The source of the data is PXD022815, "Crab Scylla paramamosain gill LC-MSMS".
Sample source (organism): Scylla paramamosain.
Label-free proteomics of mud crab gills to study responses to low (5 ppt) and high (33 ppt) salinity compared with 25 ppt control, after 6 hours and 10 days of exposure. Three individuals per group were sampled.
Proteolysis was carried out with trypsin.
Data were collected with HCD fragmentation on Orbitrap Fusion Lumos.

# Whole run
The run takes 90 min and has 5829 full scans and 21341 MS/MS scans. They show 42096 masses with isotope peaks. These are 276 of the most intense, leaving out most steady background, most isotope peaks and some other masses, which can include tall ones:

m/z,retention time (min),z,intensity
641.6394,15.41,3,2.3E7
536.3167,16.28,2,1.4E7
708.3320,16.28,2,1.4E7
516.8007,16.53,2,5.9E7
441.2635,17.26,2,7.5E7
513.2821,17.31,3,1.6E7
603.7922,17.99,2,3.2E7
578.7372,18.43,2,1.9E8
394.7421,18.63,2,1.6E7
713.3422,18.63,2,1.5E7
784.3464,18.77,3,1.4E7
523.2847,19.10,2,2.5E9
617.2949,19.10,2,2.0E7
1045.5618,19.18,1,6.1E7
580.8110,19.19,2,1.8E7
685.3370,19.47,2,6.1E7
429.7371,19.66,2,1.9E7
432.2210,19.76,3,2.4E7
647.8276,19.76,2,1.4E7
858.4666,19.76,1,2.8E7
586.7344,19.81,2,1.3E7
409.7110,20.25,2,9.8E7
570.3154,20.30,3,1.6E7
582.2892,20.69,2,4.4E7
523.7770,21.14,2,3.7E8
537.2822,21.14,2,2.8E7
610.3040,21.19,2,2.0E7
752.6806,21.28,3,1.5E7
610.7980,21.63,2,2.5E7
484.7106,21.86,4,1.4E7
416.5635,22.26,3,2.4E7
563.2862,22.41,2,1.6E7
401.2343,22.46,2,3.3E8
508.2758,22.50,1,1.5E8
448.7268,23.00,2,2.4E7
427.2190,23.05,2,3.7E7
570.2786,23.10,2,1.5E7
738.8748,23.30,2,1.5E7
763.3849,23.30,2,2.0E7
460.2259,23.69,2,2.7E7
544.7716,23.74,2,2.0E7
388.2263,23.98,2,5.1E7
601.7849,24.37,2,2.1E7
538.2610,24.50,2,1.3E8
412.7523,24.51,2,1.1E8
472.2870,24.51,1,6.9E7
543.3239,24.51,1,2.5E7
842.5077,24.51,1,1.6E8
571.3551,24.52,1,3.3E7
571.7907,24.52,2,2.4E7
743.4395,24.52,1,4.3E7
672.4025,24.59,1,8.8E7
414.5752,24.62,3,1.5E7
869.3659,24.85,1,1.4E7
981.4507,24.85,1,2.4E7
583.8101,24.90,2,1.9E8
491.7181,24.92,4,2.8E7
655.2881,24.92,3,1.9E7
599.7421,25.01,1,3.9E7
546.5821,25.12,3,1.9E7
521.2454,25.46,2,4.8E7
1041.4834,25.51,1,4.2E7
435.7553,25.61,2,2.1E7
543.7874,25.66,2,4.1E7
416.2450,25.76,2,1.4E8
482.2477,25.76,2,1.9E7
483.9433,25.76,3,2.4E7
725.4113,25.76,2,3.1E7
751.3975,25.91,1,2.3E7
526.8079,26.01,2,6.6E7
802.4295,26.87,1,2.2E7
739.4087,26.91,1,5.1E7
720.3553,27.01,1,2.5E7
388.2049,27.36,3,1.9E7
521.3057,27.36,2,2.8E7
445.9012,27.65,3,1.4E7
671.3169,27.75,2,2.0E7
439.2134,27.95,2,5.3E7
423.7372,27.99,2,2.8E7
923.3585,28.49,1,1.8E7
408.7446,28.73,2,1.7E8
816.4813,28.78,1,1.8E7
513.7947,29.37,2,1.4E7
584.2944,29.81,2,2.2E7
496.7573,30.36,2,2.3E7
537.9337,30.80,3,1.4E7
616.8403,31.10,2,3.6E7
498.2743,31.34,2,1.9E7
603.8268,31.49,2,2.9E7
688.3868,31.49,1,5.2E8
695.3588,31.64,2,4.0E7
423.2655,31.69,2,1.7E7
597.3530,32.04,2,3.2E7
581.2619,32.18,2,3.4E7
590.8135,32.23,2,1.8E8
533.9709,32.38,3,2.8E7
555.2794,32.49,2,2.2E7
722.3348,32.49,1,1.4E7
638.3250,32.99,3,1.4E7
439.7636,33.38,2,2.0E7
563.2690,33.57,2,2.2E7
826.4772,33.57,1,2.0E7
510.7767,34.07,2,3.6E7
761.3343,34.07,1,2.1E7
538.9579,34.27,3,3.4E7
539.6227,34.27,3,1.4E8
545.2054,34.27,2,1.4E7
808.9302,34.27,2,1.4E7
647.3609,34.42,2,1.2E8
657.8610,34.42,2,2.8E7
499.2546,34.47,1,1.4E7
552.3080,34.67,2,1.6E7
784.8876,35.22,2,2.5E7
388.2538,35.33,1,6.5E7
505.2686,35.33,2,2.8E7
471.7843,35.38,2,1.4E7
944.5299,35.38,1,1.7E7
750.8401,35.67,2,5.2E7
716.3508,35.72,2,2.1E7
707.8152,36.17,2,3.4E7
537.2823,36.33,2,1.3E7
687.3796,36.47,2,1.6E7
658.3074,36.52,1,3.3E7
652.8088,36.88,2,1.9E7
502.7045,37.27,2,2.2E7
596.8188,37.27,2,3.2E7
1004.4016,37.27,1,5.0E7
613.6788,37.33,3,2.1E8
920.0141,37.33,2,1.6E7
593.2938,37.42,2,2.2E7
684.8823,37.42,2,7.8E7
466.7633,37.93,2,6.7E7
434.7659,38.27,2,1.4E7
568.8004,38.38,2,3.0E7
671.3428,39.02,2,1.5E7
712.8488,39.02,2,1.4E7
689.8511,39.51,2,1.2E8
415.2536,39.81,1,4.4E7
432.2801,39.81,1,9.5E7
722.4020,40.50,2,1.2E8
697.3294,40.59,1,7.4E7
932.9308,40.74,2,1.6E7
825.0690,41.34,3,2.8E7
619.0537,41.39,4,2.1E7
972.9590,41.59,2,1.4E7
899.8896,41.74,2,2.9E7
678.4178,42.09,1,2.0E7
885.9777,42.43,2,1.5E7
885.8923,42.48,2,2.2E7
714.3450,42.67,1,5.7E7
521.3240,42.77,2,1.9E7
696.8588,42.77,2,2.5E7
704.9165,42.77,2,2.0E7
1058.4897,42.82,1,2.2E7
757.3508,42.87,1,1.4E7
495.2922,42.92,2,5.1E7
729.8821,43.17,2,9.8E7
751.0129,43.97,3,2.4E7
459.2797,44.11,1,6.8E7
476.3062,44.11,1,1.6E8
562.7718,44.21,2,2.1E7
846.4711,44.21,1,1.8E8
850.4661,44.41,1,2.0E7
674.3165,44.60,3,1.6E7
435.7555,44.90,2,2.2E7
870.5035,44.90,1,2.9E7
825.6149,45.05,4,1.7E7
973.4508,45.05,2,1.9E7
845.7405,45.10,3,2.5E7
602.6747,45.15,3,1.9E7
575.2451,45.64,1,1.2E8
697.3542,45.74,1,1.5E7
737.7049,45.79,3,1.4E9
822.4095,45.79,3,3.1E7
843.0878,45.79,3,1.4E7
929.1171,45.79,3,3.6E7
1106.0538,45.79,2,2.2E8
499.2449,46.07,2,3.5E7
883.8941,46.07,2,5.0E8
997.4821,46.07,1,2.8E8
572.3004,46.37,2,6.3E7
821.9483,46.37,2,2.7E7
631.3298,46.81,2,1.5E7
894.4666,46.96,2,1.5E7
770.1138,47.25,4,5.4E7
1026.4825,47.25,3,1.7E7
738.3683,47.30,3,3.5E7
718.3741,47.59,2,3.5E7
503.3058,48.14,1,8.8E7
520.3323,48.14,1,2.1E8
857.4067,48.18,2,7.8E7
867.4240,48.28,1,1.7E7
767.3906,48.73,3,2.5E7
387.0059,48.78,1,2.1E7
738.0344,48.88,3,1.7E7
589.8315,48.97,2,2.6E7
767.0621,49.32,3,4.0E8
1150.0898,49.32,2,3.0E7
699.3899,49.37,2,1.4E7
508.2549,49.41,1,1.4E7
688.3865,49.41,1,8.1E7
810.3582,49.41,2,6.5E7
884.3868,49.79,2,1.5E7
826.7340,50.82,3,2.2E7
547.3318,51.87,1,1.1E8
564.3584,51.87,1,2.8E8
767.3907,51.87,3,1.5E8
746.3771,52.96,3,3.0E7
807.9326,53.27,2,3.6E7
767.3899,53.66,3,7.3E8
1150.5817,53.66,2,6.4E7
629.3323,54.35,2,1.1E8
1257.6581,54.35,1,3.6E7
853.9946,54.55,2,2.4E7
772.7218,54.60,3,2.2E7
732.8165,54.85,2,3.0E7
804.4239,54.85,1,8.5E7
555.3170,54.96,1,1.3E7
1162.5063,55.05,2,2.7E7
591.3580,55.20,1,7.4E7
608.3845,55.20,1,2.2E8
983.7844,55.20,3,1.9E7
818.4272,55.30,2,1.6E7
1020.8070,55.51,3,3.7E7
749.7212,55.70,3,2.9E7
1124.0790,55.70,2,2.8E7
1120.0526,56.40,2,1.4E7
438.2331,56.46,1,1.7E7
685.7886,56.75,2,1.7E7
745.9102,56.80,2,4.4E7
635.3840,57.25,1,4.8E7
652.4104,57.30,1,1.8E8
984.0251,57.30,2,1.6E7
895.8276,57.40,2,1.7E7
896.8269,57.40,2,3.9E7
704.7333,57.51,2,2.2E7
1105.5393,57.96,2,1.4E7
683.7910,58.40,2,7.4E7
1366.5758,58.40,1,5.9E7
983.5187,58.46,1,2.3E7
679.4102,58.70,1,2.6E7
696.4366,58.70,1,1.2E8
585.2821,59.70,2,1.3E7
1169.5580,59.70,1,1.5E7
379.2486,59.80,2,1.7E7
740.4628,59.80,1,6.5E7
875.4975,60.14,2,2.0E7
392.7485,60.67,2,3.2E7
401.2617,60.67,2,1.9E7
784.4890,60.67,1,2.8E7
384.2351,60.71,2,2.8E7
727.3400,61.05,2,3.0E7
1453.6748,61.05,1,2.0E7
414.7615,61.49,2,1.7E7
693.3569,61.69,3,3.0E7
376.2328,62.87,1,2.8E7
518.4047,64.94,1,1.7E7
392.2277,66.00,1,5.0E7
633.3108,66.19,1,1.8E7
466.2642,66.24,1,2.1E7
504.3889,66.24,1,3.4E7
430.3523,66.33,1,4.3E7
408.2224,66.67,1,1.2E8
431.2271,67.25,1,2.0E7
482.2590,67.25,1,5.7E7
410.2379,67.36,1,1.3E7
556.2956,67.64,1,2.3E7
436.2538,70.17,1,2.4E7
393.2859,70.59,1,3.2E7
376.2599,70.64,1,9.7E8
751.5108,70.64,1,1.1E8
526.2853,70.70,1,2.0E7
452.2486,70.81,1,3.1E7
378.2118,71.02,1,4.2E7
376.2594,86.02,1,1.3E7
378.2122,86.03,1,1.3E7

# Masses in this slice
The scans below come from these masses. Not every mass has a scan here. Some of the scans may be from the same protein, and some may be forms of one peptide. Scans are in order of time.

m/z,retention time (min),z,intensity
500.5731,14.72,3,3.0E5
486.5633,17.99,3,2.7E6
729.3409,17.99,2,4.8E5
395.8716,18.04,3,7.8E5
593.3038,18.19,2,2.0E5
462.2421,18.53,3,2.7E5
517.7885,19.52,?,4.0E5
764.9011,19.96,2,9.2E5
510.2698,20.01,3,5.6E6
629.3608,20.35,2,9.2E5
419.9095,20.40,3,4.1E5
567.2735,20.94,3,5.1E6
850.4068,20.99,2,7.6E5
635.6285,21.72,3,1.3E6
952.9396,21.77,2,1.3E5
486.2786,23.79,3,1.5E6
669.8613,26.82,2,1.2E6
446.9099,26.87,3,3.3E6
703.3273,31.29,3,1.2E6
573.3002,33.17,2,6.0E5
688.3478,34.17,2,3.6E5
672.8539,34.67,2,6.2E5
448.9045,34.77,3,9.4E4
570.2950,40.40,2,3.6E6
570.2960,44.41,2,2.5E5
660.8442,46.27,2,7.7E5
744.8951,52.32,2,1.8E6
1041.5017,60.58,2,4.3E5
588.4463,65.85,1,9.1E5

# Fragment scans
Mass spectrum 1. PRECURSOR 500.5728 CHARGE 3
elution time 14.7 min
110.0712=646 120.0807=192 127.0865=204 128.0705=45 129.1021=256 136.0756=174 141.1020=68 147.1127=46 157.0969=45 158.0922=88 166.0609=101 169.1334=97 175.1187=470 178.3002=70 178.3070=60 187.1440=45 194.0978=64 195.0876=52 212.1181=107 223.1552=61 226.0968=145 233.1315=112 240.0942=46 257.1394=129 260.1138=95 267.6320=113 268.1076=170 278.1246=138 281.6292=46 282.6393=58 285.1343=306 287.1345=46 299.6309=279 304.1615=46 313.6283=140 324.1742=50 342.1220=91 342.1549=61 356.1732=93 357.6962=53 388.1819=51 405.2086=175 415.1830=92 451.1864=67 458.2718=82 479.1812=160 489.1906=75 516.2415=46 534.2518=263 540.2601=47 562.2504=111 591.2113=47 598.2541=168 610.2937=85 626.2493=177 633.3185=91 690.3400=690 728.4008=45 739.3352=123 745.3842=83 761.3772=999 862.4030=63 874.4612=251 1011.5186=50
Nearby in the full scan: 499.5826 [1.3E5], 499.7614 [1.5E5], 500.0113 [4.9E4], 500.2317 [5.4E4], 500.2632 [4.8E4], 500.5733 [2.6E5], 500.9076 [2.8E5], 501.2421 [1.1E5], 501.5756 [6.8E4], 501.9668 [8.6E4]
Matches:
#1 FHGM[+15.9949]HLAGVETER | 0.99
From: C-type lectin domain-containing protein (O3P69_014624, A0AAW0TZB2)
Fragment matches:
ion	m/z
y1	175.12
y2	304.16
y3	405.21
y4	534.25
y4 2+	267.63
y5	633.32
y6	690.34
y7	761.38
y8	874.46
y9	1011.52
b2	285.13
b3	342.15
b4	489.19
b5	626.25
b5 2+	313.63
b6	739.34
y1-NH3	158.09
y2-NH3	287.13
y3-NH3	388.18
y4-H2O	516.24
b5-CH4SO	562.25
a2	257.14
a5	598.25
int(GV-CO)	129.10
int(GV)	157.10
int(HG)	195.09
int(HGM[+15.9949])	342.12
int(HGM[+15.9949]H)	479.18
H immonium	110.07
F immonium	120.08

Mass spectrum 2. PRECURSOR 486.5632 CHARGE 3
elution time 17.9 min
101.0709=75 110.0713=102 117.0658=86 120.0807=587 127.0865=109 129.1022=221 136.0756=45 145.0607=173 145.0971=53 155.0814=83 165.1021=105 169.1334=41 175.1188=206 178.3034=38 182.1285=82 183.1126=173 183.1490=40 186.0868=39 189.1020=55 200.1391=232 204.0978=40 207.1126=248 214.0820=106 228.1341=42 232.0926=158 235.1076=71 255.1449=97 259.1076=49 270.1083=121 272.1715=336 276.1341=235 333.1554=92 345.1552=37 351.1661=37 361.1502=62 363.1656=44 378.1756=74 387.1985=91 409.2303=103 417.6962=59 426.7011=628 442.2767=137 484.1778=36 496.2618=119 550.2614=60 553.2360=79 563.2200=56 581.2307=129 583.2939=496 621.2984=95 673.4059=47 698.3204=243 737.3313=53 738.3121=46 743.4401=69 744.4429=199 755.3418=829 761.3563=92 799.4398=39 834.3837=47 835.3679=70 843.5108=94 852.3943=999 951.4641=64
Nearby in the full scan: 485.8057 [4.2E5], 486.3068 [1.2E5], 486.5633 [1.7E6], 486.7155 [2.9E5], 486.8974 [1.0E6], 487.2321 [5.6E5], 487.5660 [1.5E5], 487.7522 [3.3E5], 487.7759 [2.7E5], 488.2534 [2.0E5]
Matches:
#1 SGSFQVPGDSSHPR | 0.99
From: Beta-galactosidase (O3P69_016055, A0AAW0TC69)
Fragment matches:
ion	m/z
y1	175.12
y2	272.17
y3	409.23
y4	496.26
y5	583.29
y6	698.32
y7	755.34
y7 2+	378.18
y8	852.39
y8 2+	426.70
y9	951.46
b2	145.06
b3	232.09
y2-NH3	255.14
y7-H2O	737.33
y7-NH3	738.31
y8-H2O	834.38
y8-NH3	835.37
y8-H2O 2+	417.70
b3-H2O	214.08
b4-H2O	361.15
a2	117.07
a3	204.10
int(PG-CO)	127.09
int(PG)	155.08
int(QV-CO)	200.14
int(SF-CO)	207.11
int(QV)	228.13
int(SF)	235.11
int(PGD)	270.11
int(FQ)	276.13
int(SFQ-H2O)	345.16
int(SFQ)	363.17
int(PGDSSH)	581.23
Q immonium	101.07
H immonium	110.07
F immonium	120.08

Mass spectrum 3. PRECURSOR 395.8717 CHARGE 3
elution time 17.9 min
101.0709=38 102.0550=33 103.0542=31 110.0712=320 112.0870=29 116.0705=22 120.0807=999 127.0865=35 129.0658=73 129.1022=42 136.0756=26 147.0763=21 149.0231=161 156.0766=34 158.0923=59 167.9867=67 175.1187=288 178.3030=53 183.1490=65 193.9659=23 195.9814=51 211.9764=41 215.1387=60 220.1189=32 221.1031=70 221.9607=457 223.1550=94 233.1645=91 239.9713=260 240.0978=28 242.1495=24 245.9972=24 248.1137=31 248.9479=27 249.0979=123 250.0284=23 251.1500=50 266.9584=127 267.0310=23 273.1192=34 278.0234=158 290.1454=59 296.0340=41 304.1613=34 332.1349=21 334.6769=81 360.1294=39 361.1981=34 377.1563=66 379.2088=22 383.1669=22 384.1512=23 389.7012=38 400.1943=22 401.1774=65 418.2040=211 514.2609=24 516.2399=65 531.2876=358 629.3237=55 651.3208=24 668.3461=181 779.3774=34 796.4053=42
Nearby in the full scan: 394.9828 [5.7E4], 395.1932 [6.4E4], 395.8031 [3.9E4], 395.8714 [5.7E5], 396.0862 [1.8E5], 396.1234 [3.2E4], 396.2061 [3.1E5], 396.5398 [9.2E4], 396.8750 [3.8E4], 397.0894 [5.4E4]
Matches:
#1 FLEQHIQDR | 0.99
From: C-type lectin domain-containing protein (O3P69_014624, A0AAW0TZB2)
Fragment matches:
ion	m/z
y1	175.12
y2	290.15
y3	418.20
y4	531.29
y5	668.35
y5 2+	334.68
y6	796.41
y1-NH3	158.09
y2-NH3	273.12
y3-H2O	400.19
y3-NH3	401.18
y4-NH3	514.26
y5-NH3	651.32
y6-NH3	779.38
y6-H2O 2+	389.70
a2	233.16
int(HI-CO)	223.16
int(IQ)	242.15
int(HI)	251.15
int(QHI)	379.21
Q immonium	101.07
E immonium	102.06
H immonium	110.07
R-NH3 immonium	112.09
F immonium	120.08

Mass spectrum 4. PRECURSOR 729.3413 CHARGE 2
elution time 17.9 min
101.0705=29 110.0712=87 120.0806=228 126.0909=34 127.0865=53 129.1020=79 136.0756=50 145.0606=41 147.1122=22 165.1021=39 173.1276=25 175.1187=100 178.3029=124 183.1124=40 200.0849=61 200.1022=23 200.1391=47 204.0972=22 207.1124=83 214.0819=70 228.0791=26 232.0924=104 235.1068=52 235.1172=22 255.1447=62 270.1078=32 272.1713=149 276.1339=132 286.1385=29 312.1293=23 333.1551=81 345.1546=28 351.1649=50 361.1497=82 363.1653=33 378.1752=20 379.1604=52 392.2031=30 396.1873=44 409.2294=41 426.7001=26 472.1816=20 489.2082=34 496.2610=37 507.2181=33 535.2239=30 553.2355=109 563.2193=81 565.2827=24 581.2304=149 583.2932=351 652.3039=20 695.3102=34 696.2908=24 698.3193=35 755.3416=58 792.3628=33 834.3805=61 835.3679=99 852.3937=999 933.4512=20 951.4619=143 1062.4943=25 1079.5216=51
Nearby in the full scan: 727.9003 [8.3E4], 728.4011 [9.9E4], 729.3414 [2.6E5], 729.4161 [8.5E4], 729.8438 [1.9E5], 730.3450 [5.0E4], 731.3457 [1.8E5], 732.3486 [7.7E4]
The same neutral mass as scan 2, in a different charge state and at about the same time. Shared peaks include scan 2's y4, y5, y6, y7, y7 2+, y8, y8 2+ and y9.
Matches:
#1 SGSFQVPGDSSHPR | 0.99
From: Beta-galactosidase (O3P69_016055, A0AAW0TC69)
Fragment matches:
ion	m/z
y1	175.12
y2	272.17
y3	409.23
y4	496.26
y5	583.29
y6	698.32
y7	755.34
y7 2+	378.18
y8	852.39
y8 2+	426.70
y9	951.46
y10	1079.52
b2	145.06
b3	232.09
b4	379.16
b5	507.22
y2-NH3	255.14
y3-NH3	392.20
y5-H2O	565.28
y8-H2O	834.38
y8-NH3	835.37
y9-H2O	933.45
y10-NH3	1062.49
b3-H2O	214.08
b4-H2O	361.15
b5-H2O	489.21
a3	204.10
a4	351.16
int(SF-CO)	207.11
int(SF)	235.11
int(HP)	235.12
int(PGD)	270.11
int(FQ)	276.13
int(SSH)	312.13
int(SFQ-H2O)	345.15
int(SFQ)	363.17
int(PGDSSH)	581.23
Q immonium	101.07
H immonium	110.07
F immonium	120.08

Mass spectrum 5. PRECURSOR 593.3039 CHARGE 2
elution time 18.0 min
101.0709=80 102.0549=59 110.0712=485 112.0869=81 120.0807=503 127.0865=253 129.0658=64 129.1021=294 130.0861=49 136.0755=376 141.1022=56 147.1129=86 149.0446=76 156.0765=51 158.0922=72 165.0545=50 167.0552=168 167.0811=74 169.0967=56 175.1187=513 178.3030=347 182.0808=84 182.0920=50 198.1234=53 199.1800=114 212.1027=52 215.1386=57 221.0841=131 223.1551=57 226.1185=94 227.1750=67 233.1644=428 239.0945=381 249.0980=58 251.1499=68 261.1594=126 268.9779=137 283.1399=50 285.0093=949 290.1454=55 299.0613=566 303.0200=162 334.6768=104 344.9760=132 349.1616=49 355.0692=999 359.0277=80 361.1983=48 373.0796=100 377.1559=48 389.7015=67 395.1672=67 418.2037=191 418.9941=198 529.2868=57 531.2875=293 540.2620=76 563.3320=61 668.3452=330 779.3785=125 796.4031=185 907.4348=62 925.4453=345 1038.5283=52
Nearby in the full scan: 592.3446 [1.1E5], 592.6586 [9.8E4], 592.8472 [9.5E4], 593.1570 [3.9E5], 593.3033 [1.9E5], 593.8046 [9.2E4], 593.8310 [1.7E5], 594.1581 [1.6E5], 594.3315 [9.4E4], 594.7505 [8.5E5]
The same neutral mass as scan 3, at another charge and at about the same time. Recurring here: that scan's y1, y2, y3, y4, y5, y5 2+ and y6.
Matches:
#1 FLEQHIQDR | 0.99
From: C-type lectin domain-containing protein (O3P69_014624, A0AAW0TZB2)
Fragment matches:
ion	m/z
y1	175.12
y2	290.15
y3	418.20
y4	531.29
y5	668.35
y5 2+	334.68
y6	796.40
y7	925.45
y8	1038.53
b2	261.16
y1-NH3	158.09
y6-NH3	779.38
y6-H2O 2+	389.70
y7-H2O	907.43
a2	233.16
int(EQH-H2O)	377.16
int(EQH)	395.17
Q immonium	101.07
E immonium	102.05
H immonium	110.07
R-NH3 immonium	112.09
F immonium	120.08

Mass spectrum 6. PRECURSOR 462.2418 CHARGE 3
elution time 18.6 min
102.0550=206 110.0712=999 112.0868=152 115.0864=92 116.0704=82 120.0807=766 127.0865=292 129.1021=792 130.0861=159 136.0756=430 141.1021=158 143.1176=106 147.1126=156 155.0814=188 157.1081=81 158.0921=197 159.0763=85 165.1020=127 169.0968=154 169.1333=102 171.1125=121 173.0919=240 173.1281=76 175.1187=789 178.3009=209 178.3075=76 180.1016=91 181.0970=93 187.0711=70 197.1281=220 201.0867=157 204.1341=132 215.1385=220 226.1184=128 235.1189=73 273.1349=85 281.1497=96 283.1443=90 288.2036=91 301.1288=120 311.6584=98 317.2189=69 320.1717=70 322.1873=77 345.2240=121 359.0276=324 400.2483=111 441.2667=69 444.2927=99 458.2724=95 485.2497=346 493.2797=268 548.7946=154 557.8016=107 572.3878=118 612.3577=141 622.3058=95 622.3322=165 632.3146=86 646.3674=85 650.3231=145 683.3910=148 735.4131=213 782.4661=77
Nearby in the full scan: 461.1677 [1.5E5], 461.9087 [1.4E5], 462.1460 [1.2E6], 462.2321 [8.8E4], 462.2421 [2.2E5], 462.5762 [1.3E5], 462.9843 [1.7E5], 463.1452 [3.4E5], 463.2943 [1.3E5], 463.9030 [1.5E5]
Matches:
#1 RYVSGSIHYFR | 0.99
From: Beta-galactosidase (O3P69_016055, A0AAW0TC69)
Fragment matches:
ion	m/z
y1	175.12
y2	322.19
y3	485.25
y4	622.31
y4 2+	311.66
b2	320.17
b6	650.32
y1-H2O	157.11
y1-NH3	158.09
b6-H2O	632.31
a6	622.33
H immonium	110.07
R-NH3 immonium	112.09
F immonium	120.08
Y immonium	136.08

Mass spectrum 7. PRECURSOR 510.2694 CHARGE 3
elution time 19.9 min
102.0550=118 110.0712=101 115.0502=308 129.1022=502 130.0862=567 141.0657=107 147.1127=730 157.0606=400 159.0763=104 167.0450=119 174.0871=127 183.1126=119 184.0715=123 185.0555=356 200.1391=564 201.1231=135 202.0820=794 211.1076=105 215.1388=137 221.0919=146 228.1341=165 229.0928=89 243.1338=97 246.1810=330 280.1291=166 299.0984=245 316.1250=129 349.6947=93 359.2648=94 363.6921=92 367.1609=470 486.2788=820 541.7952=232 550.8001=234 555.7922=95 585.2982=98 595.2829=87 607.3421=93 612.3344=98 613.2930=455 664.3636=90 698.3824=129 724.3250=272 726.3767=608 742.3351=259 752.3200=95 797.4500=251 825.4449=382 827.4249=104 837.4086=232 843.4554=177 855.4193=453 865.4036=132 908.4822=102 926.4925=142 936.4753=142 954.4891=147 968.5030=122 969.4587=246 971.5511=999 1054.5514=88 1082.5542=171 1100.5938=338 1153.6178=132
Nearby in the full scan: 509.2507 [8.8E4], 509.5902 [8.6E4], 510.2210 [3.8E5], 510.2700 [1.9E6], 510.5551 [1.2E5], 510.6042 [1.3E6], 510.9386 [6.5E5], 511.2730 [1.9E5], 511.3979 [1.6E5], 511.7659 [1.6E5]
Matches:
#1 SNNIEPTREELVK | 0.99
From: Profilin (O3P69_006593, A0AAW0U484)
Fragment matches:
ion	m/z
y1	147.11
y2	246.18
y3	359.26
y8	971.55
y8 2+	486.28
y9	1100.59
y9 2+	550.80
y10 2+	607.34
y11 2+	664.36
b2	202.08
b3	316.13
y1-H2O	129.10
y1-NH3	130.09
y9-H2O 2+	541.80
b2-H2O	184.07
b2-NH3	185.06
b3-NH3	299.10
a2	174.09
int(NI-CO)	200.14
int(IE-CO)	215.14
int(NI)	228.13
int(NN)	229.09
int(IE)	243.13
int(PTREE)	613.29
int(PTREEL)	726.38
E immonium	102.06

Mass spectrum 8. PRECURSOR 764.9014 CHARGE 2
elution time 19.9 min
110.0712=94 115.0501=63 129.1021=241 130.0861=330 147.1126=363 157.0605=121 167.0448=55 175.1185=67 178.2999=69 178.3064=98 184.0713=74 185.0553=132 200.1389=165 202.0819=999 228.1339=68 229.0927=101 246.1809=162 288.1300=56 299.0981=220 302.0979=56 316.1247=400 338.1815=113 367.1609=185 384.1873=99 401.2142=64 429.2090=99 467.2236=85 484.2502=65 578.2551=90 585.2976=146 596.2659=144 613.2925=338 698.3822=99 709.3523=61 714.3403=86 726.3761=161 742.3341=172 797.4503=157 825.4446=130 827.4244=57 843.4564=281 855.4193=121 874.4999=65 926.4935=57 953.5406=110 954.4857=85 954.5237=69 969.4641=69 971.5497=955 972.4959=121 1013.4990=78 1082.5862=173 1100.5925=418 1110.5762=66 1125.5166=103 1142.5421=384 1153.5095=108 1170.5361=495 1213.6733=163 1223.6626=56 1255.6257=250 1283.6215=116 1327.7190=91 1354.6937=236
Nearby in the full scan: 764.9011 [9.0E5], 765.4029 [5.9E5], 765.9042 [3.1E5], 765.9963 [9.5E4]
The same neutral mass as scan 7, in a different charge state and at about the same time. Shared peaks include that scan's b2, b3, y1, y2, y8 and y9.
Matches:
#1 SNNIEPTREELVK | 0.99
From: Profilin (O3P69_006593, A0AAW0U484)
Fragment matches:
ion	m/z
y1	147.11
y2	246.18
y7	874.50
y8	971.55
y9	1100.59
y10	1213.67
y11	1327.72
b2	202.08
b3	316.12
b4	429.21
b10	1170.54
b11	1283.62
y1-H2O	129.10
y1-NH3	130.09
y8-H2O	953.54
y8-NH3	954.52
y9-H2O	1082.59
b2-H2O	184.07
b2-NH3	185.06
b3-NH3	299.10
b10-NH3	1153.51
a3	288.13
a4	401.21
a10	1142.54
a11	1255.63
int(NI-CO)	200.14
int(NI)	228.13
int(NN)	229.09
int(EPTR)	484.25
int(PTREE)	613.29
int(PTREEL)	726.38

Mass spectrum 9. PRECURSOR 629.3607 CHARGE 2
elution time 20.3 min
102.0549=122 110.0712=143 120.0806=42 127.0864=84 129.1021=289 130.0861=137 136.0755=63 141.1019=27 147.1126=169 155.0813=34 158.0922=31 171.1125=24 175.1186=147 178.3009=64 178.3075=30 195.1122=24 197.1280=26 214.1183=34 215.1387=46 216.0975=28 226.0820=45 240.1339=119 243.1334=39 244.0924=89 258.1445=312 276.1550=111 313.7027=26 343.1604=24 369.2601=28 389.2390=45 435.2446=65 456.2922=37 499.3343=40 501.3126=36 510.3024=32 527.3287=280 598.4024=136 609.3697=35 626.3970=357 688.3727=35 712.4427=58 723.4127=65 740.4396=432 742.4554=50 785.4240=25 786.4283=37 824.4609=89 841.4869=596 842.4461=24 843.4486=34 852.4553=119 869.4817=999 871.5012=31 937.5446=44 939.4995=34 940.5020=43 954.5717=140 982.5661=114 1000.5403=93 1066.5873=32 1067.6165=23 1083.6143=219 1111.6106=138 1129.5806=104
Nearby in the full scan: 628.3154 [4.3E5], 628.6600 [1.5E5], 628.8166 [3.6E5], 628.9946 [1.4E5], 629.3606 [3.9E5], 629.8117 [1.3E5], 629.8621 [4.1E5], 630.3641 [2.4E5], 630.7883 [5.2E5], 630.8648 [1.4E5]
Matches:
#1 RLVSAVNEIEK | 0.99
From: Arginine kinase Scy p 2.0101 (H6VGI3)
Fragment matches:
ion	m/z
y1	147.11
y2	276.16
y3	389.24
b3	369.26
b4	456.29
b5	527.33
b6	626.40
b6 2+	313.70
b7	740.44
b8	869.48
b8 2+	435.24
b9	982.57
b10	1111.61
y1-H2O	129.10
y1-NH3	130.09
y2-H2O	258.14
b5-NH3	510.30
b6-NH3	609.37
b7-NH3	723.41
b8-NH3	852.46
a5	499.33
a6	598.40
a7	712.44
a8	841.49
a9	954.57
a10	1083.61
int(AV)	171.11
int(VN)	214.12
int(EI-CO)	215.14
int(NE-CO)	216.10
int(NE-H2O)	226.08
int(EI)	243.13
int(NE)	244.09
int(VNE)	343.16
E immonium	102.05

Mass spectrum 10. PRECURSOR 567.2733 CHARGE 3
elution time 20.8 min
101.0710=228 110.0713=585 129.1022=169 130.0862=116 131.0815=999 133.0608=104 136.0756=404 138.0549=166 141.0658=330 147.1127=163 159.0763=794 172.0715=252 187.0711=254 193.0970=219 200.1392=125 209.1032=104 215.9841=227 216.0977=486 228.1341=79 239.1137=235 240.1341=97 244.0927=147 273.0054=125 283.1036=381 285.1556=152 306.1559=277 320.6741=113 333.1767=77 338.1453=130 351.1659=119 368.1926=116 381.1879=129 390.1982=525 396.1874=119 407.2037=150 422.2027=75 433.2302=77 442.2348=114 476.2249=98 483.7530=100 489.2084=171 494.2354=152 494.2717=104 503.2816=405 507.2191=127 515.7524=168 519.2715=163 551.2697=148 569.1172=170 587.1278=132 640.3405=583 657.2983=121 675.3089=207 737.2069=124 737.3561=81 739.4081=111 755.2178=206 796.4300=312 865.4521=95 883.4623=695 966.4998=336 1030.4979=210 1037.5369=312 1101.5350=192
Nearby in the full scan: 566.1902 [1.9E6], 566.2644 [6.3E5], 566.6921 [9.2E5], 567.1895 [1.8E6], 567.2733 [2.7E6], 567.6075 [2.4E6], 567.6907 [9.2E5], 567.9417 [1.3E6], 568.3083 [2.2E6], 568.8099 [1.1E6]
Matches:
#1 ADQGNLAM[+15.9949]SGVHIGGEK | 0.99
From: Profilin (O3P69_006593, A0AAW0U484)
Fragment matches:
ion	m/z
y1	147.11
y3	333.18
y4	390.20
y5	503.28
y6	640.34
y6 2+	320.67
y7	739.41
y8	796.43
y9	883.46
y9 2+	442.23
y10	1030.50
y10 2+	515.75
y11	1101.54
y11 2+	551.27
b2	187.07
y1-H2O	129.10
y1-NH3	130.09
y9-H2O	865.45
y9-H2O 2+	433.23
y10-CH4SO	966.50
y10-CH4SO 2+	483.75
y11-CH4SO	1037.54
y11-CH4SO 2+	519.27
a2	159.08
int(GN)	172.07
int(NL-CO)	200.14
int(DQ-CO)	216.10
int(NL)	228.13
int(DQ)	244.09
int(GNL)	285.16
int(SGVH)	381.19
Q immonium	101.07
H immonium	110.07

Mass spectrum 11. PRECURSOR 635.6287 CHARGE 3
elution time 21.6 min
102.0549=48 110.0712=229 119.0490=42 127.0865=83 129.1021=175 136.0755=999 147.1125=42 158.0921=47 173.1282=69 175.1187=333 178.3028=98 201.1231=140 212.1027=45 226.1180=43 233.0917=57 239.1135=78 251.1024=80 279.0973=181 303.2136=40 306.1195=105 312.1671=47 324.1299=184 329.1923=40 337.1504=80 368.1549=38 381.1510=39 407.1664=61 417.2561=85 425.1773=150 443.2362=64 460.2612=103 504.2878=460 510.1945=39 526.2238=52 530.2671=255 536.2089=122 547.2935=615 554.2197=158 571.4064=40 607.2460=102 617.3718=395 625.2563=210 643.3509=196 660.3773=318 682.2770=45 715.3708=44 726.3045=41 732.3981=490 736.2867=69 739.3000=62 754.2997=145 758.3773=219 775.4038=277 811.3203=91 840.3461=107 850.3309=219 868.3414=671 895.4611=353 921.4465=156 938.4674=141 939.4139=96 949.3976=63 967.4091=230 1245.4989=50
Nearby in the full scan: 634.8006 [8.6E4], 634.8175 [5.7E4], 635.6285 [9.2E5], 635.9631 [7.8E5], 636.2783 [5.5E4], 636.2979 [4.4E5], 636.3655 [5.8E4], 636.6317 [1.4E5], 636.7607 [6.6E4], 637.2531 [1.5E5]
Matches:
#1 GEHTEAEGGVYDISNK[+43.0058]R | 0.90
From: Arginine kinase Scy p 2.0101 (H6VGI3)
Fragment matches:
ion	m/z
y1	175.12
y3	460.26
y4	547.29
y5	660.38
y6	775.40
y7	938.47
b3	324.13
b4	425.18
b5	554.22
b6	625.26
b7	754.30
b8	811.32
b9	868.34
b10	967.41
b12	1245.50
y1-NH3	158.09
y2-NH3	329.19
y3-NH3	443.24
y4-NH3	530.27
y5-NH3	643.35
y6-NH3	758.38
y7-NH3	921.45
b3-H2O	306.12
b4-H2O	407.17
b5-H2O	536.21
b6-H2O	607.25
b7-H2O	736.29
b9-H2O	850.33
b10-H2O	949.40
a5	526.22
a7	726.30
a9	840.35
a10	939.41
int(IS-CO)	173.13
int(IS)	201.12
int(HT)	239.11
int(YD-CO)	251.10
int(YD)	279.10
int(EHT)	368.15
E immonium	102.05
H immonium	110.07
Y immonium	136.08

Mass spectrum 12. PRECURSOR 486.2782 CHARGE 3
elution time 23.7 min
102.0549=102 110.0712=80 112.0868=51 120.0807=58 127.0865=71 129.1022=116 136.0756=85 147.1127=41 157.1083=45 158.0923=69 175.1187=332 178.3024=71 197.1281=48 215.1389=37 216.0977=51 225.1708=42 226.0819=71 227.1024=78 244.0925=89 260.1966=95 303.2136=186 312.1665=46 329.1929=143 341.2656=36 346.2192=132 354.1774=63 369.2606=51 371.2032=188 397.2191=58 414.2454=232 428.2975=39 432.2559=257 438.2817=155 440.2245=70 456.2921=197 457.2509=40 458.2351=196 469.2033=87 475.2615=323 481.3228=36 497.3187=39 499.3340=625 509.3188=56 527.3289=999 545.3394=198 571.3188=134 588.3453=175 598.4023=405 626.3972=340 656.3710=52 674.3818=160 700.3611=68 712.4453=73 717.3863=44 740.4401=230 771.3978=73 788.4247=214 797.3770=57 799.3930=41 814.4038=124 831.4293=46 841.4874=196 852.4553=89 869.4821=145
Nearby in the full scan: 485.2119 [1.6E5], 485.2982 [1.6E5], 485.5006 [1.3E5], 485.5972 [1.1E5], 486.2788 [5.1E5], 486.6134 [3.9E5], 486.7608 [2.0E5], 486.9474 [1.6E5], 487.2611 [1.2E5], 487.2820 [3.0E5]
Against scan 9, this peptide measures about 199.11 Da heavier. The peaks in common include scan 9's b3, b4, b5, b6, b7 and b8. Shifted by that mass: that scan's y1 to 346.22 (y2 here), y2 to 475.26 (y3 here), y3 to 588.35 (y4 here).
Matches:
#1 RLVSAVNEIEK[+43.0058]R | 0.90
From: Arginine kinase Scy p 2.0101 (H6VGI3)
Fragment matches:
ion	m/z
y1	175.12
y2	346.22
y3	475.26
y4	588.35
y5	717.39
y6	831.43
b3	369.26
b4	456.29
b5	527.33
b6	626.40
b7	740.44
b8	869.48
y1-H2O	157.11
y1-NH3	158.09
y2-NH3	329.19
y3-H2O	457.25
y3-NH3	458.24
y4-NH3	571.32
y5-NH3	700.36
y6-NH3	814.40
b2-NH3 2+	127.09
b4-H2O	438.28
b5-H2O	509.32
b8-NH3	852.46
a3	341.27
a4	428.30
a5	499.33
a6	598.40
a7	712.45
a8	841.49
int(NE-CO)	216.10
int(NE-H2O)	226.08
int(NE)	244.09
E immonium	102.05
R-NH3 immonium	112.09

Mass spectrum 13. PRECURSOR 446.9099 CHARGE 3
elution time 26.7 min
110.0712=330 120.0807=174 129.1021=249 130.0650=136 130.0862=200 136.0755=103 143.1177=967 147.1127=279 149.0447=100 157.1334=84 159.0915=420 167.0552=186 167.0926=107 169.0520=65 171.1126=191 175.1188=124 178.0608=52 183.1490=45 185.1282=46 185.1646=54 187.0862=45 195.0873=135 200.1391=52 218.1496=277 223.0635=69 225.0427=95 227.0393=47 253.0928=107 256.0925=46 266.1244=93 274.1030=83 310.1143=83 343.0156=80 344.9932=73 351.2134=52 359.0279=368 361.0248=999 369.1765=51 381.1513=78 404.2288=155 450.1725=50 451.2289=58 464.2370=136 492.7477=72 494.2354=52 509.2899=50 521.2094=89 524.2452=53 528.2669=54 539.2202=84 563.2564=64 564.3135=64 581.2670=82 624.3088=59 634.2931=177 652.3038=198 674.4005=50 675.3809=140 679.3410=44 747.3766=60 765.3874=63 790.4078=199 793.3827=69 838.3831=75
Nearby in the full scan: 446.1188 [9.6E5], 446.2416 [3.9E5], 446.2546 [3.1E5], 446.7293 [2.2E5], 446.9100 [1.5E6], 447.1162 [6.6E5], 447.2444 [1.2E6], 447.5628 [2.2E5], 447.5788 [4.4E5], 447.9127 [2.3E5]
Matches:
#1 AVIAGHDGTLWAK | 0.99
From: Profilin (O3P69_006593, A0AAW0U484)
Fragment matches:
ion	m/z
y1	147.11
y2	218.15
y3	404.23
y6	675.38
y7	790.41
y8 2+	464.24
y9 2+	492.75
y10 2+	528.27
b2	171.11
y1-H2O	129.10
y1-NH3	130.09
y2-H2O	200.14
a2	143.12
int(DGT-H2O)	256.09
int(AGH)	266.12
int(DGT)	274.10
int(GHD)	310.11
int(AGHD)	381.15
H immonium	110.07
W immonium	159.09

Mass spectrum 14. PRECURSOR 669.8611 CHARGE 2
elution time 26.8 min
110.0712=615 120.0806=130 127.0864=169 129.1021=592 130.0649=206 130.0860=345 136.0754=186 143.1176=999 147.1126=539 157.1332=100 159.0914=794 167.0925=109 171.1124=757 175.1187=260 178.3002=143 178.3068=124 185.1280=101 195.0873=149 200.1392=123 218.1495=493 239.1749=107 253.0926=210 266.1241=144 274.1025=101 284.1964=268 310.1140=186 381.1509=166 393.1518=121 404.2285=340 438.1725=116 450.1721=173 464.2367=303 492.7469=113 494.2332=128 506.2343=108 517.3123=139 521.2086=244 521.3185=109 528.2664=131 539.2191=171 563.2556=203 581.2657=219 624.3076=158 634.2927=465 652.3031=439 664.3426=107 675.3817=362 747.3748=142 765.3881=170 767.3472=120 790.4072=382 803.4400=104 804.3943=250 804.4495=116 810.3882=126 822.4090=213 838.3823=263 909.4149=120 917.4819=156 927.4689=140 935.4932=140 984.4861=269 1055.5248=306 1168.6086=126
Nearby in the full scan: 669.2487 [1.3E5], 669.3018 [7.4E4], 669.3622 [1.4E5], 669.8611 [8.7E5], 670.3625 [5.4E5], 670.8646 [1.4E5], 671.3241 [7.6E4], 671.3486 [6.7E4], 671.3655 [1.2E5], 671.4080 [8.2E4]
The same neutral mass as scan 13, in a different charge state and at about the same time. The peaks in common include that scan's y1, y2, y3, y6, y7, y8 2+, y9 2+ and y10 2+.
Matches:
#1 AVIAGHDGTLWAK | 0.99
From: Profilin (O3P69_006593, A0AAW0U484)
Fragment matches:
ion	m/z
y1	147.11
y2	218.15
y3	404.23
y4	517.31
y6	675.38
y7	790.41
y8	927.47
y8 2+	464.24
y9	984.49
y9 2+	492.75
y10	1055.52
y10 2+	528.27
y11	1168.61
b2	171.11
b3	284.20
b7	664.34
b9	822.41
b10	935.49
y1-H2O	129.10
y1-NH3	130.09
y2-H2O	200.14
b9-H2O	804.39
b10-H2O	917.48
a2	143.12
int(IA-CO)	157.13
int(GH-CO)	167.09
int(IA)	185.13
int(GH)	195.09
int(HD)	253.09
int(AGH)	266.12
int(DGT)	274.10
int(GHD)	310.11
int(AGHD)	381.15
H immonium	110.07
W immonium	159.09

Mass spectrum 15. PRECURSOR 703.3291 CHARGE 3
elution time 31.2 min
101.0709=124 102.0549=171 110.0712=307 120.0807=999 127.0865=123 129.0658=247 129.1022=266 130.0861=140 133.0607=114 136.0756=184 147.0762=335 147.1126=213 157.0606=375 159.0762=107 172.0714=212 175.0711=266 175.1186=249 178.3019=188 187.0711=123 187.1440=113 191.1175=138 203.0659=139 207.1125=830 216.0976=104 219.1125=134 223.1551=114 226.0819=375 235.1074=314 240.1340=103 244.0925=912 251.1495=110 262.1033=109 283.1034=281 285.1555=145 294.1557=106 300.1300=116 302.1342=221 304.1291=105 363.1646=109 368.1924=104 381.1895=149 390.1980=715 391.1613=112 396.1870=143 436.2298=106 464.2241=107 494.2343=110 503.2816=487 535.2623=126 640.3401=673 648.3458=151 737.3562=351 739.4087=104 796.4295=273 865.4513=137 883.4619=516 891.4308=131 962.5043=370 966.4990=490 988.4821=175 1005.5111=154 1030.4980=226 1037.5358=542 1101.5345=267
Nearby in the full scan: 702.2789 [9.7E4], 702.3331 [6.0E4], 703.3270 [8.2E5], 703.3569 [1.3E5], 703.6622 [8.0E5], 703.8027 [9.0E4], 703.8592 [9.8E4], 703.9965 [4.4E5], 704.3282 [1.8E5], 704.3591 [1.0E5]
Against scan 10, the neutral mass is about 408.17 Da heavier. The peaks in common include scan 10's y4, y5, y6, y7, y8, y9, y10 and y11.
Matches:
#1 SSSFADQGNLAM[+15.9949]SGVHIGGEK | 0.99
From: Profilin (O3P69_006593, A0AAW0U484)
Fragment matches:
ion	m/z
y1	147.11
y4	390.20
y5	503.28
y6	640.34
y7	739.41
y8	796.43
y9	883.46
y10	1030.50
y11	1101.53
b2	175.07
b3	262.10
y1-H2O	129.10
y1-NH3	130.09
y9-H2O	865.45
y10-CH4SO	966.50
y11-CH4SO	1037.54
b2-H2O	157.06
b3-H2O	244.09
b4-H2O	391.16
a2	147.08
int(AD-CO)	159.08
int(GN)	172.07
int(AD)	187.07
int(FA-CO)	191.12
int(SF-CO)	207.11
int(FA)	219.11
int(HI-CO)	223.16
int(SF)	235.11
int(HI)	251.15
int(GNL)	285.16
int(GVH)	294.16
int(QGN)	300.13
int(SGVH)	381.19
Q immonium	101.07
E immonium	102.05
H immonium	110.07
F immonium	120.08

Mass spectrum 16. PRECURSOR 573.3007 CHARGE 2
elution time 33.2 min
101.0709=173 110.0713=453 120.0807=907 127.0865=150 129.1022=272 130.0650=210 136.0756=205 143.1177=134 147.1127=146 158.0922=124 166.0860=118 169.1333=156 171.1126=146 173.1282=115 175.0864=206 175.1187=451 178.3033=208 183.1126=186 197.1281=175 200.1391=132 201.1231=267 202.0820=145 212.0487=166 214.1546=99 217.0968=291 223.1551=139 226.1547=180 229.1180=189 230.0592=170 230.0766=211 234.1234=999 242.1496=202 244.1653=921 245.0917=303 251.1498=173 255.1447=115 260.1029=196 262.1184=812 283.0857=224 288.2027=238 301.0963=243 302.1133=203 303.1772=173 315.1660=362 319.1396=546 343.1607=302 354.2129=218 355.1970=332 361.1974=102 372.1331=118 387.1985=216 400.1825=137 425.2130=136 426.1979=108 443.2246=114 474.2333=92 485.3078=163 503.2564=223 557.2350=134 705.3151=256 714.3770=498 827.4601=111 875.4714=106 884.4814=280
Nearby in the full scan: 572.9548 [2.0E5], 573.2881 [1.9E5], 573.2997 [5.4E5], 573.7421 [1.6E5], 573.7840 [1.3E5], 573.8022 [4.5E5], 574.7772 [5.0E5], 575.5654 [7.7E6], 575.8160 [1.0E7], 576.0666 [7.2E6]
Matches:
#1 NFGIGGDIQPK | 0.99
From: 60S ribosomal protein L7a (O3P69_005995, A0AAW0U953)
Fragment matches:
ion	m/z
y1	147.11
y2	244.17
y4	485.31
y7	714.38
y8	827.46
y9	884.48
b2	262.12
b3	319.14
y1-H2O	129.10
y2-H2O	226.15
y3-H2O	354.21
y3-NH3	355.20
b2-NH3	245.09
b3-NH3	302.11
a2	234.12
int(GGD)	230.08
int(IGGD)	343.16
Q immonium	101.07
F immonium	120.08

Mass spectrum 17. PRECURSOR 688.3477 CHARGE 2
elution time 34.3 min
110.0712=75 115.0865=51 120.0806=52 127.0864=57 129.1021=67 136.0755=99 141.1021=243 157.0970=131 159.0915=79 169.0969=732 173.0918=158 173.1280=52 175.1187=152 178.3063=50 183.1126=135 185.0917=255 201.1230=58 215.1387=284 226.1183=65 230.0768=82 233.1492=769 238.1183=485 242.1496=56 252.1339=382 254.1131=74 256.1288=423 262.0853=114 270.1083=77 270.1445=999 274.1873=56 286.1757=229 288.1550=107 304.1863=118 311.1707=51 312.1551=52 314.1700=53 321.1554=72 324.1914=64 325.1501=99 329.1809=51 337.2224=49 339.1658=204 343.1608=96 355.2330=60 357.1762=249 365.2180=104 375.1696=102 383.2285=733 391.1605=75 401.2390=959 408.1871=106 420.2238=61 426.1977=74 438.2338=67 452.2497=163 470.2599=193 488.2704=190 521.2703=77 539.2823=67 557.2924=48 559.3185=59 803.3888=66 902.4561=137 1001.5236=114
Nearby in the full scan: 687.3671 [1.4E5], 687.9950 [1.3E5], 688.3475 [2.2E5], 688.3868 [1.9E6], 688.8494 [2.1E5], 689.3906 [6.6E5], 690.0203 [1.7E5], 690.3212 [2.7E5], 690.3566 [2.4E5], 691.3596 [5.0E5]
Matches:
#1 M[+15.9949]NLVVDEGVEVR | 0.85
From: Small nuclear ribonucleoprotein G (O3P69_012229, A0AAW0TEL3)
Fragment matches:
ion	m/z
y1	175.12
y2	274.19
y5	559.32
y7	803.39
y8	902.46
y9	1001.52
b2	262.09
b3	375.17
b3-CH4SO	311.17

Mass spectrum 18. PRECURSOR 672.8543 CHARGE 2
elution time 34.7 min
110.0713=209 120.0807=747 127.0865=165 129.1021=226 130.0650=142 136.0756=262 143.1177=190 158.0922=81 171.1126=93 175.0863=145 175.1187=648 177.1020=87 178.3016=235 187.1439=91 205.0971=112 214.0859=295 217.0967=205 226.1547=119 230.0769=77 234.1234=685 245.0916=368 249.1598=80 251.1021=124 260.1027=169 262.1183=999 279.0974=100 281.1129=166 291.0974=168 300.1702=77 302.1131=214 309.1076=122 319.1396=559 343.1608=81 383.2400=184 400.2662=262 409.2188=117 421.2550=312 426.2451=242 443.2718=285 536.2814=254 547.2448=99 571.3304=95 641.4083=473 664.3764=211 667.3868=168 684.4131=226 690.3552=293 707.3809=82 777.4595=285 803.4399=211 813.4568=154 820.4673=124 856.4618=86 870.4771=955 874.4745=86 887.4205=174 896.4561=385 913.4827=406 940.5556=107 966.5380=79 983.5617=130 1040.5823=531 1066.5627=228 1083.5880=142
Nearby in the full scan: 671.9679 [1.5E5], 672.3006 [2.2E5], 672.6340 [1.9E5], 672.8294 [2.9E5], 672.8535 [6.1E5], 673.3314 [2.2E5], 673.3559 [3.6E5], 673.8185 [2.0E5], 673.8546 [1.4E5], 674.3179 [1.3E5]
Relative to scan 16, this peptide measures about 199.11 Da heavier. The peaks in common include that scan's b2 and b3. Shifted by that mass: scan 16's y2 to 443.27 (y3 here), y4 to 684.41 (y5 here), y7 to 913.48 (y8 here), y9 to 1083.59 (y10 here).
Matches:
#1 NFGIGGDIQPK[+43.0058]R | 0.90
From: 60S ribosomal protein L7a (O3P69_005995, A0AAW0U953)
Fragment matches:
ion	m/z
y1	175.12
y3	443.27
y4	571.33
y5	684.41
y7	856.46
y8	913.48
y10	1083.59
b2	262.12
b3	319.14
y1-NH3	158.09
y3-NH3	426.25
y5-NH3	667.39
y8-NH3	896.46
y10-NH3	1066.56
b2-NH3	245.09
b3-NH3	302.11
a2	234.12
int(GI-CO)	143.12
int(GI)	171.11
int(FG-CO)	177.10
int(FG)	205.10
int(GGD)	230.08
int(IGGD)	343.16
F immonium	120.08

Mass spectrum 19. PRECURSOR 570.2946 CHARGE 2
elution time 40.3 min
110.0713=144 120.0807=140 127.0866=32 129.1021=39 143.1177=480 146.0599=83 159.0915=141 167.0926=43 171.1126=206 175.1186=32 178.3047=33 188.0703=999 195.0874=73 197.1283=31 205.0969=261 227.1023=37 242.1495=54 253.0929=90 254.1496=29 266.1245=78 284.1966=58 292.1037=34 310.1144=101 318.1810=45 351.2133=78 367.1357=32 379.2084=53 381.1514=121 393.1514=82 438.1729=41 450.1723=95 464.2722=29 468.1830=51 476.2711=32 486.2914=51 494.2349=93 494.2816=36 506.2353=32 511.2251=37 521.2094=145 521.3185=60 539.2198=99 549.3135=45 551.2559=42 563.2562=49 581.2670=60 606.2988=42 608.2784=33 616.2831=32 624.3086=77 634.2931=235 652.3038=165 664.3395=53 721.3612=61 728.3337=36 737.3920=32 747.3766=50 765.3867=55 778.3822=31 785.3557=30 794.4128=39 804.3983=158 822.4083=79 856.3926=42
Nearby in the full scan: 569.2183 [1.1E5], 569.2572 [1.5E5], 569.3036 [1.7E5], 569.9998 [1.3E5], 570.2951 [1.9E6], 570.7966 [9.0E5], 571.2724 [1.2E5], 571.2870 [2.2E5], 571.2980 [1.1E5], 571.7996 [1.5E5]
Relative to scan 14, the neutral mass is about 199.13 Da lighter. The peaks in common include that scan's b2, b3, b7 and b9. Moved by the same mass: that scan's y3 to 205.10 (y1 here), y4 to 318.18 (y2 here), y8 to 728.33 (y6 here), y9 to 785.36 (y7 here), y10 to 856.39 (y8 here).
Matches:
#1 AVIAGHDGTLW | 0.99
From: Profilin (O3P69_006593, A0AAW0U484)
Fragment matches:
ion	m/z
y1	205.10
y2	318.18
y6	728.33
y7	785.36
y8	856.39
b2	171.11
b3	284.20
b6	549.31
b7	664.34
b8	721.36
b9	822.41
b9-H2O	804.40
a2	143.12
a6	521.32
a9	794.41
int(IAG)	242.15
int(AGH)	266.12
int(GHD)	310.11
int(GHDG)	367.14
int(IAGH)	379.21
int(AGHD)	381.15
H immonium	110.07
W immonium	159.09

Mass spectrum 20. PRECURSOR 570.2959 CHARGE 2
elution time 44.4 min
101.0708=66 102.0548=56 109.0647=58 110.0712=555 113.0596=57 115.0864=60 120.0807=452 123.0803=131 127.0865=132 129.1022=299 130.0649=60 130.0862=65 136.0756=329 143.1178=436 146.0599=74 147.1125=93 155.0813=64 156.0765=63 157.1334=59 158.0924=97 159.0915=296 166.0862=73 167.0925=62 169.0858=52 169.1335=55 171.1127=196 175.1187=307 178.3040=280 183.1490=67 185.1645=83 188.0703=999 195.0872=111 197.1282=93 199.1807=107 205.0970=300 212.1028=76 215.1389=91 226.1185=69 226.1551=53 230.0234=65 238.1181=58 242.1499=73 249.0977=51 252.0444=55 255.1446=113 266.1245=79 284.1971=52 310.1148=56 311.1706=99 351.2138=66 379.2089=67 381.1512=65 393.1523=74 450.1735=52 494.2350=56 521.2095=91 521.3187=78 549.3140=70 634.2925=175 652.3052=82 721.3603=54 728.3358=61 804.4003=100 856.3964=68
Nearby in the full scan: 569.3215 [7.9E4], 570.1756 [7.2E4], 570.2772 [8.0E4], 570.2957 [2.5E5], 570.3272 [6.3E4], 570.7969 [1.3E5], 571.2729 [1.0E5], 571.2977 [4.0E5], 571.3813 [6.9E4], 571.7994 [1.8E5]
Same precursor as scan 19, but 4 min later. Recurring here: that scan's b2, b3, b6, b8, y1, y6 and y8.
Matches:
#1 AVIAGHDGTLW | 0.85
From: Profilin (O3P69_006593, A0AAW0U484)
Fragment matches:
ion	m/z
y1	205.10
y6	728.34
y8	856.40
b2	171.11
b3	284.20
b6	549.31
b8	721.36
b9-H2O	804.40
a2	143.12
a6	521.32
int(IAG)	242.15
int(AGH)	266.12
int(GHD)	310.11
int(IAGH)	379.21
int(AGHD)	381.15
H immonium	110.07
W immonium	159.09

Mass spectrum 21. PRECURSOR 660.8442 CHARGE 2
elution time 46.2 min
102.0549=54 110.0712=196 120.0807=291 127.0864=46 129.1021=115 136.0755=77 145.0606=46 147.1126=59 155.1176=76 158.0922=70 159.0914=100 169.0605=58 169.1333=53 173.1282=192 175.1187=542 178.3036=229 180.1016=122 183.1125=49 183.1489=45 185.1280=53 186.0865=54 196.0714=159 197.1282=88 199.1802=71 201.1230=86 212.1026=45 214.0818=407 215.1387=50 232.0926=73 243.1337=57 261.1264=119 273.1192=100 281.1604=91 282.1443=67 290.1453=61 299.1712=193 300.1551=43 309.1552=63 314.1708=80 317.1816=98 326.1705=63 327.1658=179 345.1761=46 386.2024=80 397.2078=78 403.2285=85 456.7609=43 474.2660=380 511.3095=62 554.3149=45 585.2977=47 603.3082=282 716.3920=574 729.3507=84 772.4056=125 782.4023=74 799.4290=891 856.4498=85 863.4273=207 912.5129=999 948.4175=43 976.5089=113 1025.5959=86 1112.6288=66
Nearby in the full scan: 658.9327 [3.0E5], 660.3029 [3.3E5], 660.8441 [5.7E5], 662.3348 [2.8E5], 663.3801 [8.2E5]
Matches:
#1 GSSIIM[+15.9949]LEALDR | 0.99
From: Small nuclear ribonucleoprotein G (O3P69_012229, A0AAW0TEL3)
Fragment matches:
ion	m/z
y1	175.12
y2	290.15
y3	403.23
y4	474.27
y5	603.31
y6	716.39
y7	863.43
y8	976.51
b2	145.06
b3	232.09
b4	345.18
y1-NH3	158.09
y2-NH3	273.12
y3-NH3	386.20
y5-H2O	585.30
y7-CH4SO	799.43
y8-CH4SO	912.51
y9-CH4SO	1025.60
y10-CH4SO	1112.63
b3-H2O	214.08
b4-H2O	327.17
a4	317.18
int(ALD)	300.16
int(LEA)	314.17
E immonium	102.05

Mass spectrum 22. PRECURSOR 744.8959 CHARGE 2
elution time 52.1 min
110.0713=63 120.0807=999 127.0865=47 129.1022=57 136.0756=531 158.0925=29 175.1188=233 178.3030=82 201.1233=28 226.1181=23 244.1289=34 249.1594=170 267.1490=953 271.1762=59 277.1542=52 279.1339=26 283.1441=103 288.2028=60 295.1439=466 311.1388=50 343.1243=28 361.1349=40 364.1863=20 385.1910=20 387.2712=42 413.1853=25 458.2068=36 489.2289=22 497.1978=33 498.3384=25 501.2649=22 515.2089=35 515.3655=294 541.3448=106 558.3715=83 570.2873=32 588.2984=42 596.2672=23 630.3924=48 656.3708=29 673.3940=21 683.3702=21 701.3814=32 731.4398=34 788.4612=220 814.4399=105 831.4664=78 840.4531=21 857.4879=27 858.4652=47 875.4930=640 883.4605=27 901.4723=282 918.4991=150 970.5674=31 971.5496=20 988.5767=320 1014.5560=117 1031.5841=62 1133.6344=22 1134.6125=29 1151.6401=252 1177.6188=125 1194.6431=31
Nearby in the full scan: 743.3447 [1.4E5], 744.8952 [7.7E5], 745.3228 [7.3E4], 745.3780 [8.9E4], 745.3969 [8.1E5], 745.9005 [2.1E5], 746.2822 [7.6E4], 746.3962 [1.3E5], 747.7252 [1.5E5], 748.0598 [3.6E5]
Matches:
#1 [+43.0058]-FFYLSGTDKVIR | 0.55
From: Profilin (O3P69_006593, A0AAW0U484), if the peptide is right
Fragment matches:
ion	m/z
y1	175.12
y2	288.20
y3	387.27
y4	515.37
y5	630.39
y6	731.44
y7	788.46
y8	875.49
y9	988.58
y10	1151.64
y1-NH3	158.09
y2-NH3	271.18
y4-NH3	498.34
y8-H2O	857.49
y8-NH3	858.47
y9-H2O	970.57
y9-NH3	971.55
y10-H2O	1133.63
y10-NH3	1134.61
int(LS)	201.12
int(DK)	244.13
int(YL-CO)	249.16
int(YL)	277.15
int(FY-CO)	283.14
int(FY)	311.14
int(SGTD)	361.13
int(YLS)	364.19
F immonium	120.08
Y immonium	136.08

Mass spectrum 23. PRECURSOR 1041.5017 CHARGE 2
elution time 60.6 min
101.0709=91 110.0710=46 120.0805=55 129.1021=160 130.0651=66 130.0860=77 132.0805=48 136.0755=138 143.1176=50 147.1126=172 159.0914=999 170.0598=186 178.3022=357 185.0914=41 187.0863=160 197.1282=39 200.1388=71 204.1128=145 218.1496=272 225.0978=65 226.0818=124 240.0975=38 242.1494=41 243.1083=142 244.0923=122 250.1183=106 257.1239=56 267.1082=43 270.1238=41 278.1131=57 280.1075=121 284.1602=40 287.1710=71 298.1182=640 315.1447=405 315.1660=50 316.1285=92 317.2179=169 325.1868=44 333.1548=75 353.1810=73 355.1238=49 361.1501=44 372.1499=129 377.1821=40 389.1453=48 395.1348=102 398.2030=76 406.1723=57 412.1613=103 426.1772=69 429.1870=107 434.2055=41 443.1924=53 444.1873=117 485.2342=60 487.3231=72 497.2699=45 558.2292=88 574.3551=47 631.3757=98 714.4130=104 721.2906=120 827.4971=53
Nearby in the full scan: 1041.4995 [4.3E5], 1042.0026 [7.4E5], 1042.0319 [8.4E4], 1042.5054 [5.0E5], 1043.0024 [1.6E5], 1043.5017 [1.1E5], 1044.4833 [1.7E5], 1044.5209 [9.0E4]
Matches:
#1 [+42.0106]-SWQNYVDQQLM[+15.9949]GSGLVAK | 0.98
From: Profilin (O3P69_006593, A0AAW0U484)
Fragment matches:
ion	m/z
y1	147.11
y2	218.15
y3	317.22
y5	487.32
y6	574.36
y7	631.38
b2	316.13
b3	444.19
b4	558.23
b5	721.29
y1-H2O	129.10
y1-NH3	130.09
y2-H2O	200.14
y8-CH4SO	714.41
y9-CH4SO	827.50
b2-H2O	298.12
b3-H2O	426.18
int(QL)	242.15
int(QN)	243.11
int(DQ)	244.09
int(NY-CO)	250.12
int(QQ)	257.12
int(NY)	278.11
int(WQ)	315.14
int(GSGL)	315.17
int(DQQ)	372.15
int(NYV)	377.18
int(QNY)	406.17
int(WQN)	429.19
int(DQQL)	485.23
Q immonium	101.07
Y immonium	136.08
W immonium	159.09

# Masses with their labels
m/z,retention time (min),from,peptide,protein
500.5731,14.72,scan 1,FHGM[+15.9949]HLAGVETER,C-type lectin domain-containing protein (A0AAW0TZB2)
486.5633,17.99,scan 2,SGSFQVPGDSSHPR,Beta-galactosidase (A0AAW0TC69)
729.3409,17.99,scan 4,SGSFQVPGDSSHPR,Beta-galactosidase (A0AAW0TC69)
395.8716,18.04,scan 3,FLEQHIQDR,C-type lectin domain-containing protein (A0AAW0TZB2)
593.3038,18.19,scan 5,FLEQHIQDR,C-type lectin domain-containing protein (A0AAW0TZB2)
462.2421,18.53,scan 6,RYVSGSIHYFR,Beta-galactosidase (A0AAW0TC69)
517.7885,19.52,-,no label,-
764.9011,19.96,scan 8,SNNIEPTREELVK,Profilin (A0AAW0U484)
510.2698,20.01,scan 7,SNNIEPTREELVK,Profilin (A0AAW0U484)
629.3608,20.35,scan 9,RLVSAVNEIEK,Arginine kinase Scy p 2.0101 (H6VGI3)
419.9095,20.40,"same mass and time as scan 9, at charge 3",RLVSAVNEIEK,Arginine kinase Scy p 2.0101 (H6VGI3)
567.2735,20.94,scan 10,ADQGNLAM[+15.9949]SGVHIGGEK,Profilin (A0AAW0U484)
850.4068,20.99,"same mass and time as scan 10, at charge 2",ADQGNLAM[+15.9949]SGVHIGGEK,Profilin (A0AAW0U484)
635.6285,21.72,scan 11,GEHTEAEGGVYDISNK[+43.0058]R,Arginine kinase Scy p 2.0101 (H6VGI3)
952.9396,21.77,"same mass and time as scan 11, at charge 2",GEHTEAEGGVYDISNK[+43.0058]R,Arginine kinase Scy p 2.0101 (H6VGI3)
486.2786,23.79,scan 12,RLVSAVNEIEK[+43.0058]R,Arginine kinase Scy p 2.0101 (H6VGI3)
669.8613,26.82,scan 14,AVIAGHDGTLWAK,Profilin (A0AAW0U484)
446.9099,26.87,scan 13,AVIAGHDGTLWAK,Profilin (A0AAW0U484)
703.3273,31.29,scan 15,SSSFADQGNLAM[+15.9949]SGVHIGGEK,Profilin (A0AAW0U484)
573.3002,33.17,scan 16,NFGIGGDIQPK,60S ribosomal protein L7a (A0AAW0U953)
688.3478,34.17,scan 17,M[+15.9949]NLVVDEGVEVR,Small nuclear ribonucleoprotein G (A0AAW0TEL3)
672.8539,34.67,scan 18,NFGIGGDIQPK[+43.0058]R,60S ribosomal protein L7a (A0AAW0U953)
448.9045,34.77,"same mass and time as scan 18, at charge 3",NFGIGGDIQPK[+43.0058]R,60S ribosomal protein L7a (A0AAW0U953)
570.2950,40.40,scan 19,AVIAGHDGTLW,Profilin (A0AAW0U484)
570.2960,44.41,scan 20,AVIAGHDGTLW,Profilin (A0AAW0U484)
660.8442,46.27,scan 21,GSSIIM[+15.9949]LEALDR,Small nuclear ribonucleoprotein G (A0AAW0TEL3)
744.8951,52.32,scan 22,[+43.0058]-FFYLSGTDKVIR (uncertain),"Profilin (A0AAW0U484), if the peptide is right"
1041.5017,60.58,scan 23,[+42.0106]-SWQNYVDQQLM[+15.9949]GSGLVAK,Profilin (A0AAW0U484)
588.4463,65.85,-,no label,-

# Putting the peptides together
- Scans 1, 3 and 5: 2 peptides of C-type lectin domain-containing protein (O3P69_014624, A0AAW0TZB2). These scans cover residues 74-86 and 90-98 of its 179 residues.
- Scans 2, 4 and 6: 2 peptides of Beta-galactosidase (O3P69_016055, A0AAW0TC69). These scans cover residues 84-94 and 590-603 of its 683 residues.
- Scans 7, 8, 10, 13, 14, 15, 19, 20 and 23: 6 peptides of Profilin (O3P69_006593, A0AAW0U484). These scans cover residues 2-45 and 47-67 of its 126 residues. Scan 22 may belong here too.
- Scans 9, 11 and 12: 3 peptides of Arginine kinase Scy p 2.0101 (H6VGI3). These scans cover residues 245-256 and 313-329 of its 357 residues.
- Scans 16 and 18: 2 peptides of 60S ribosomal protein L7a (O3P69_005995, A0AAW0U953). These scans cover residues 44-55 of its 271 residues.
- Scans 17 and 21: 2 peptides of Small nuclear ribonucleoprotein G (O3P69_012229, A0AAW0TEL3). These scans cover residues 38-49 and 64-75 of its 77 residues.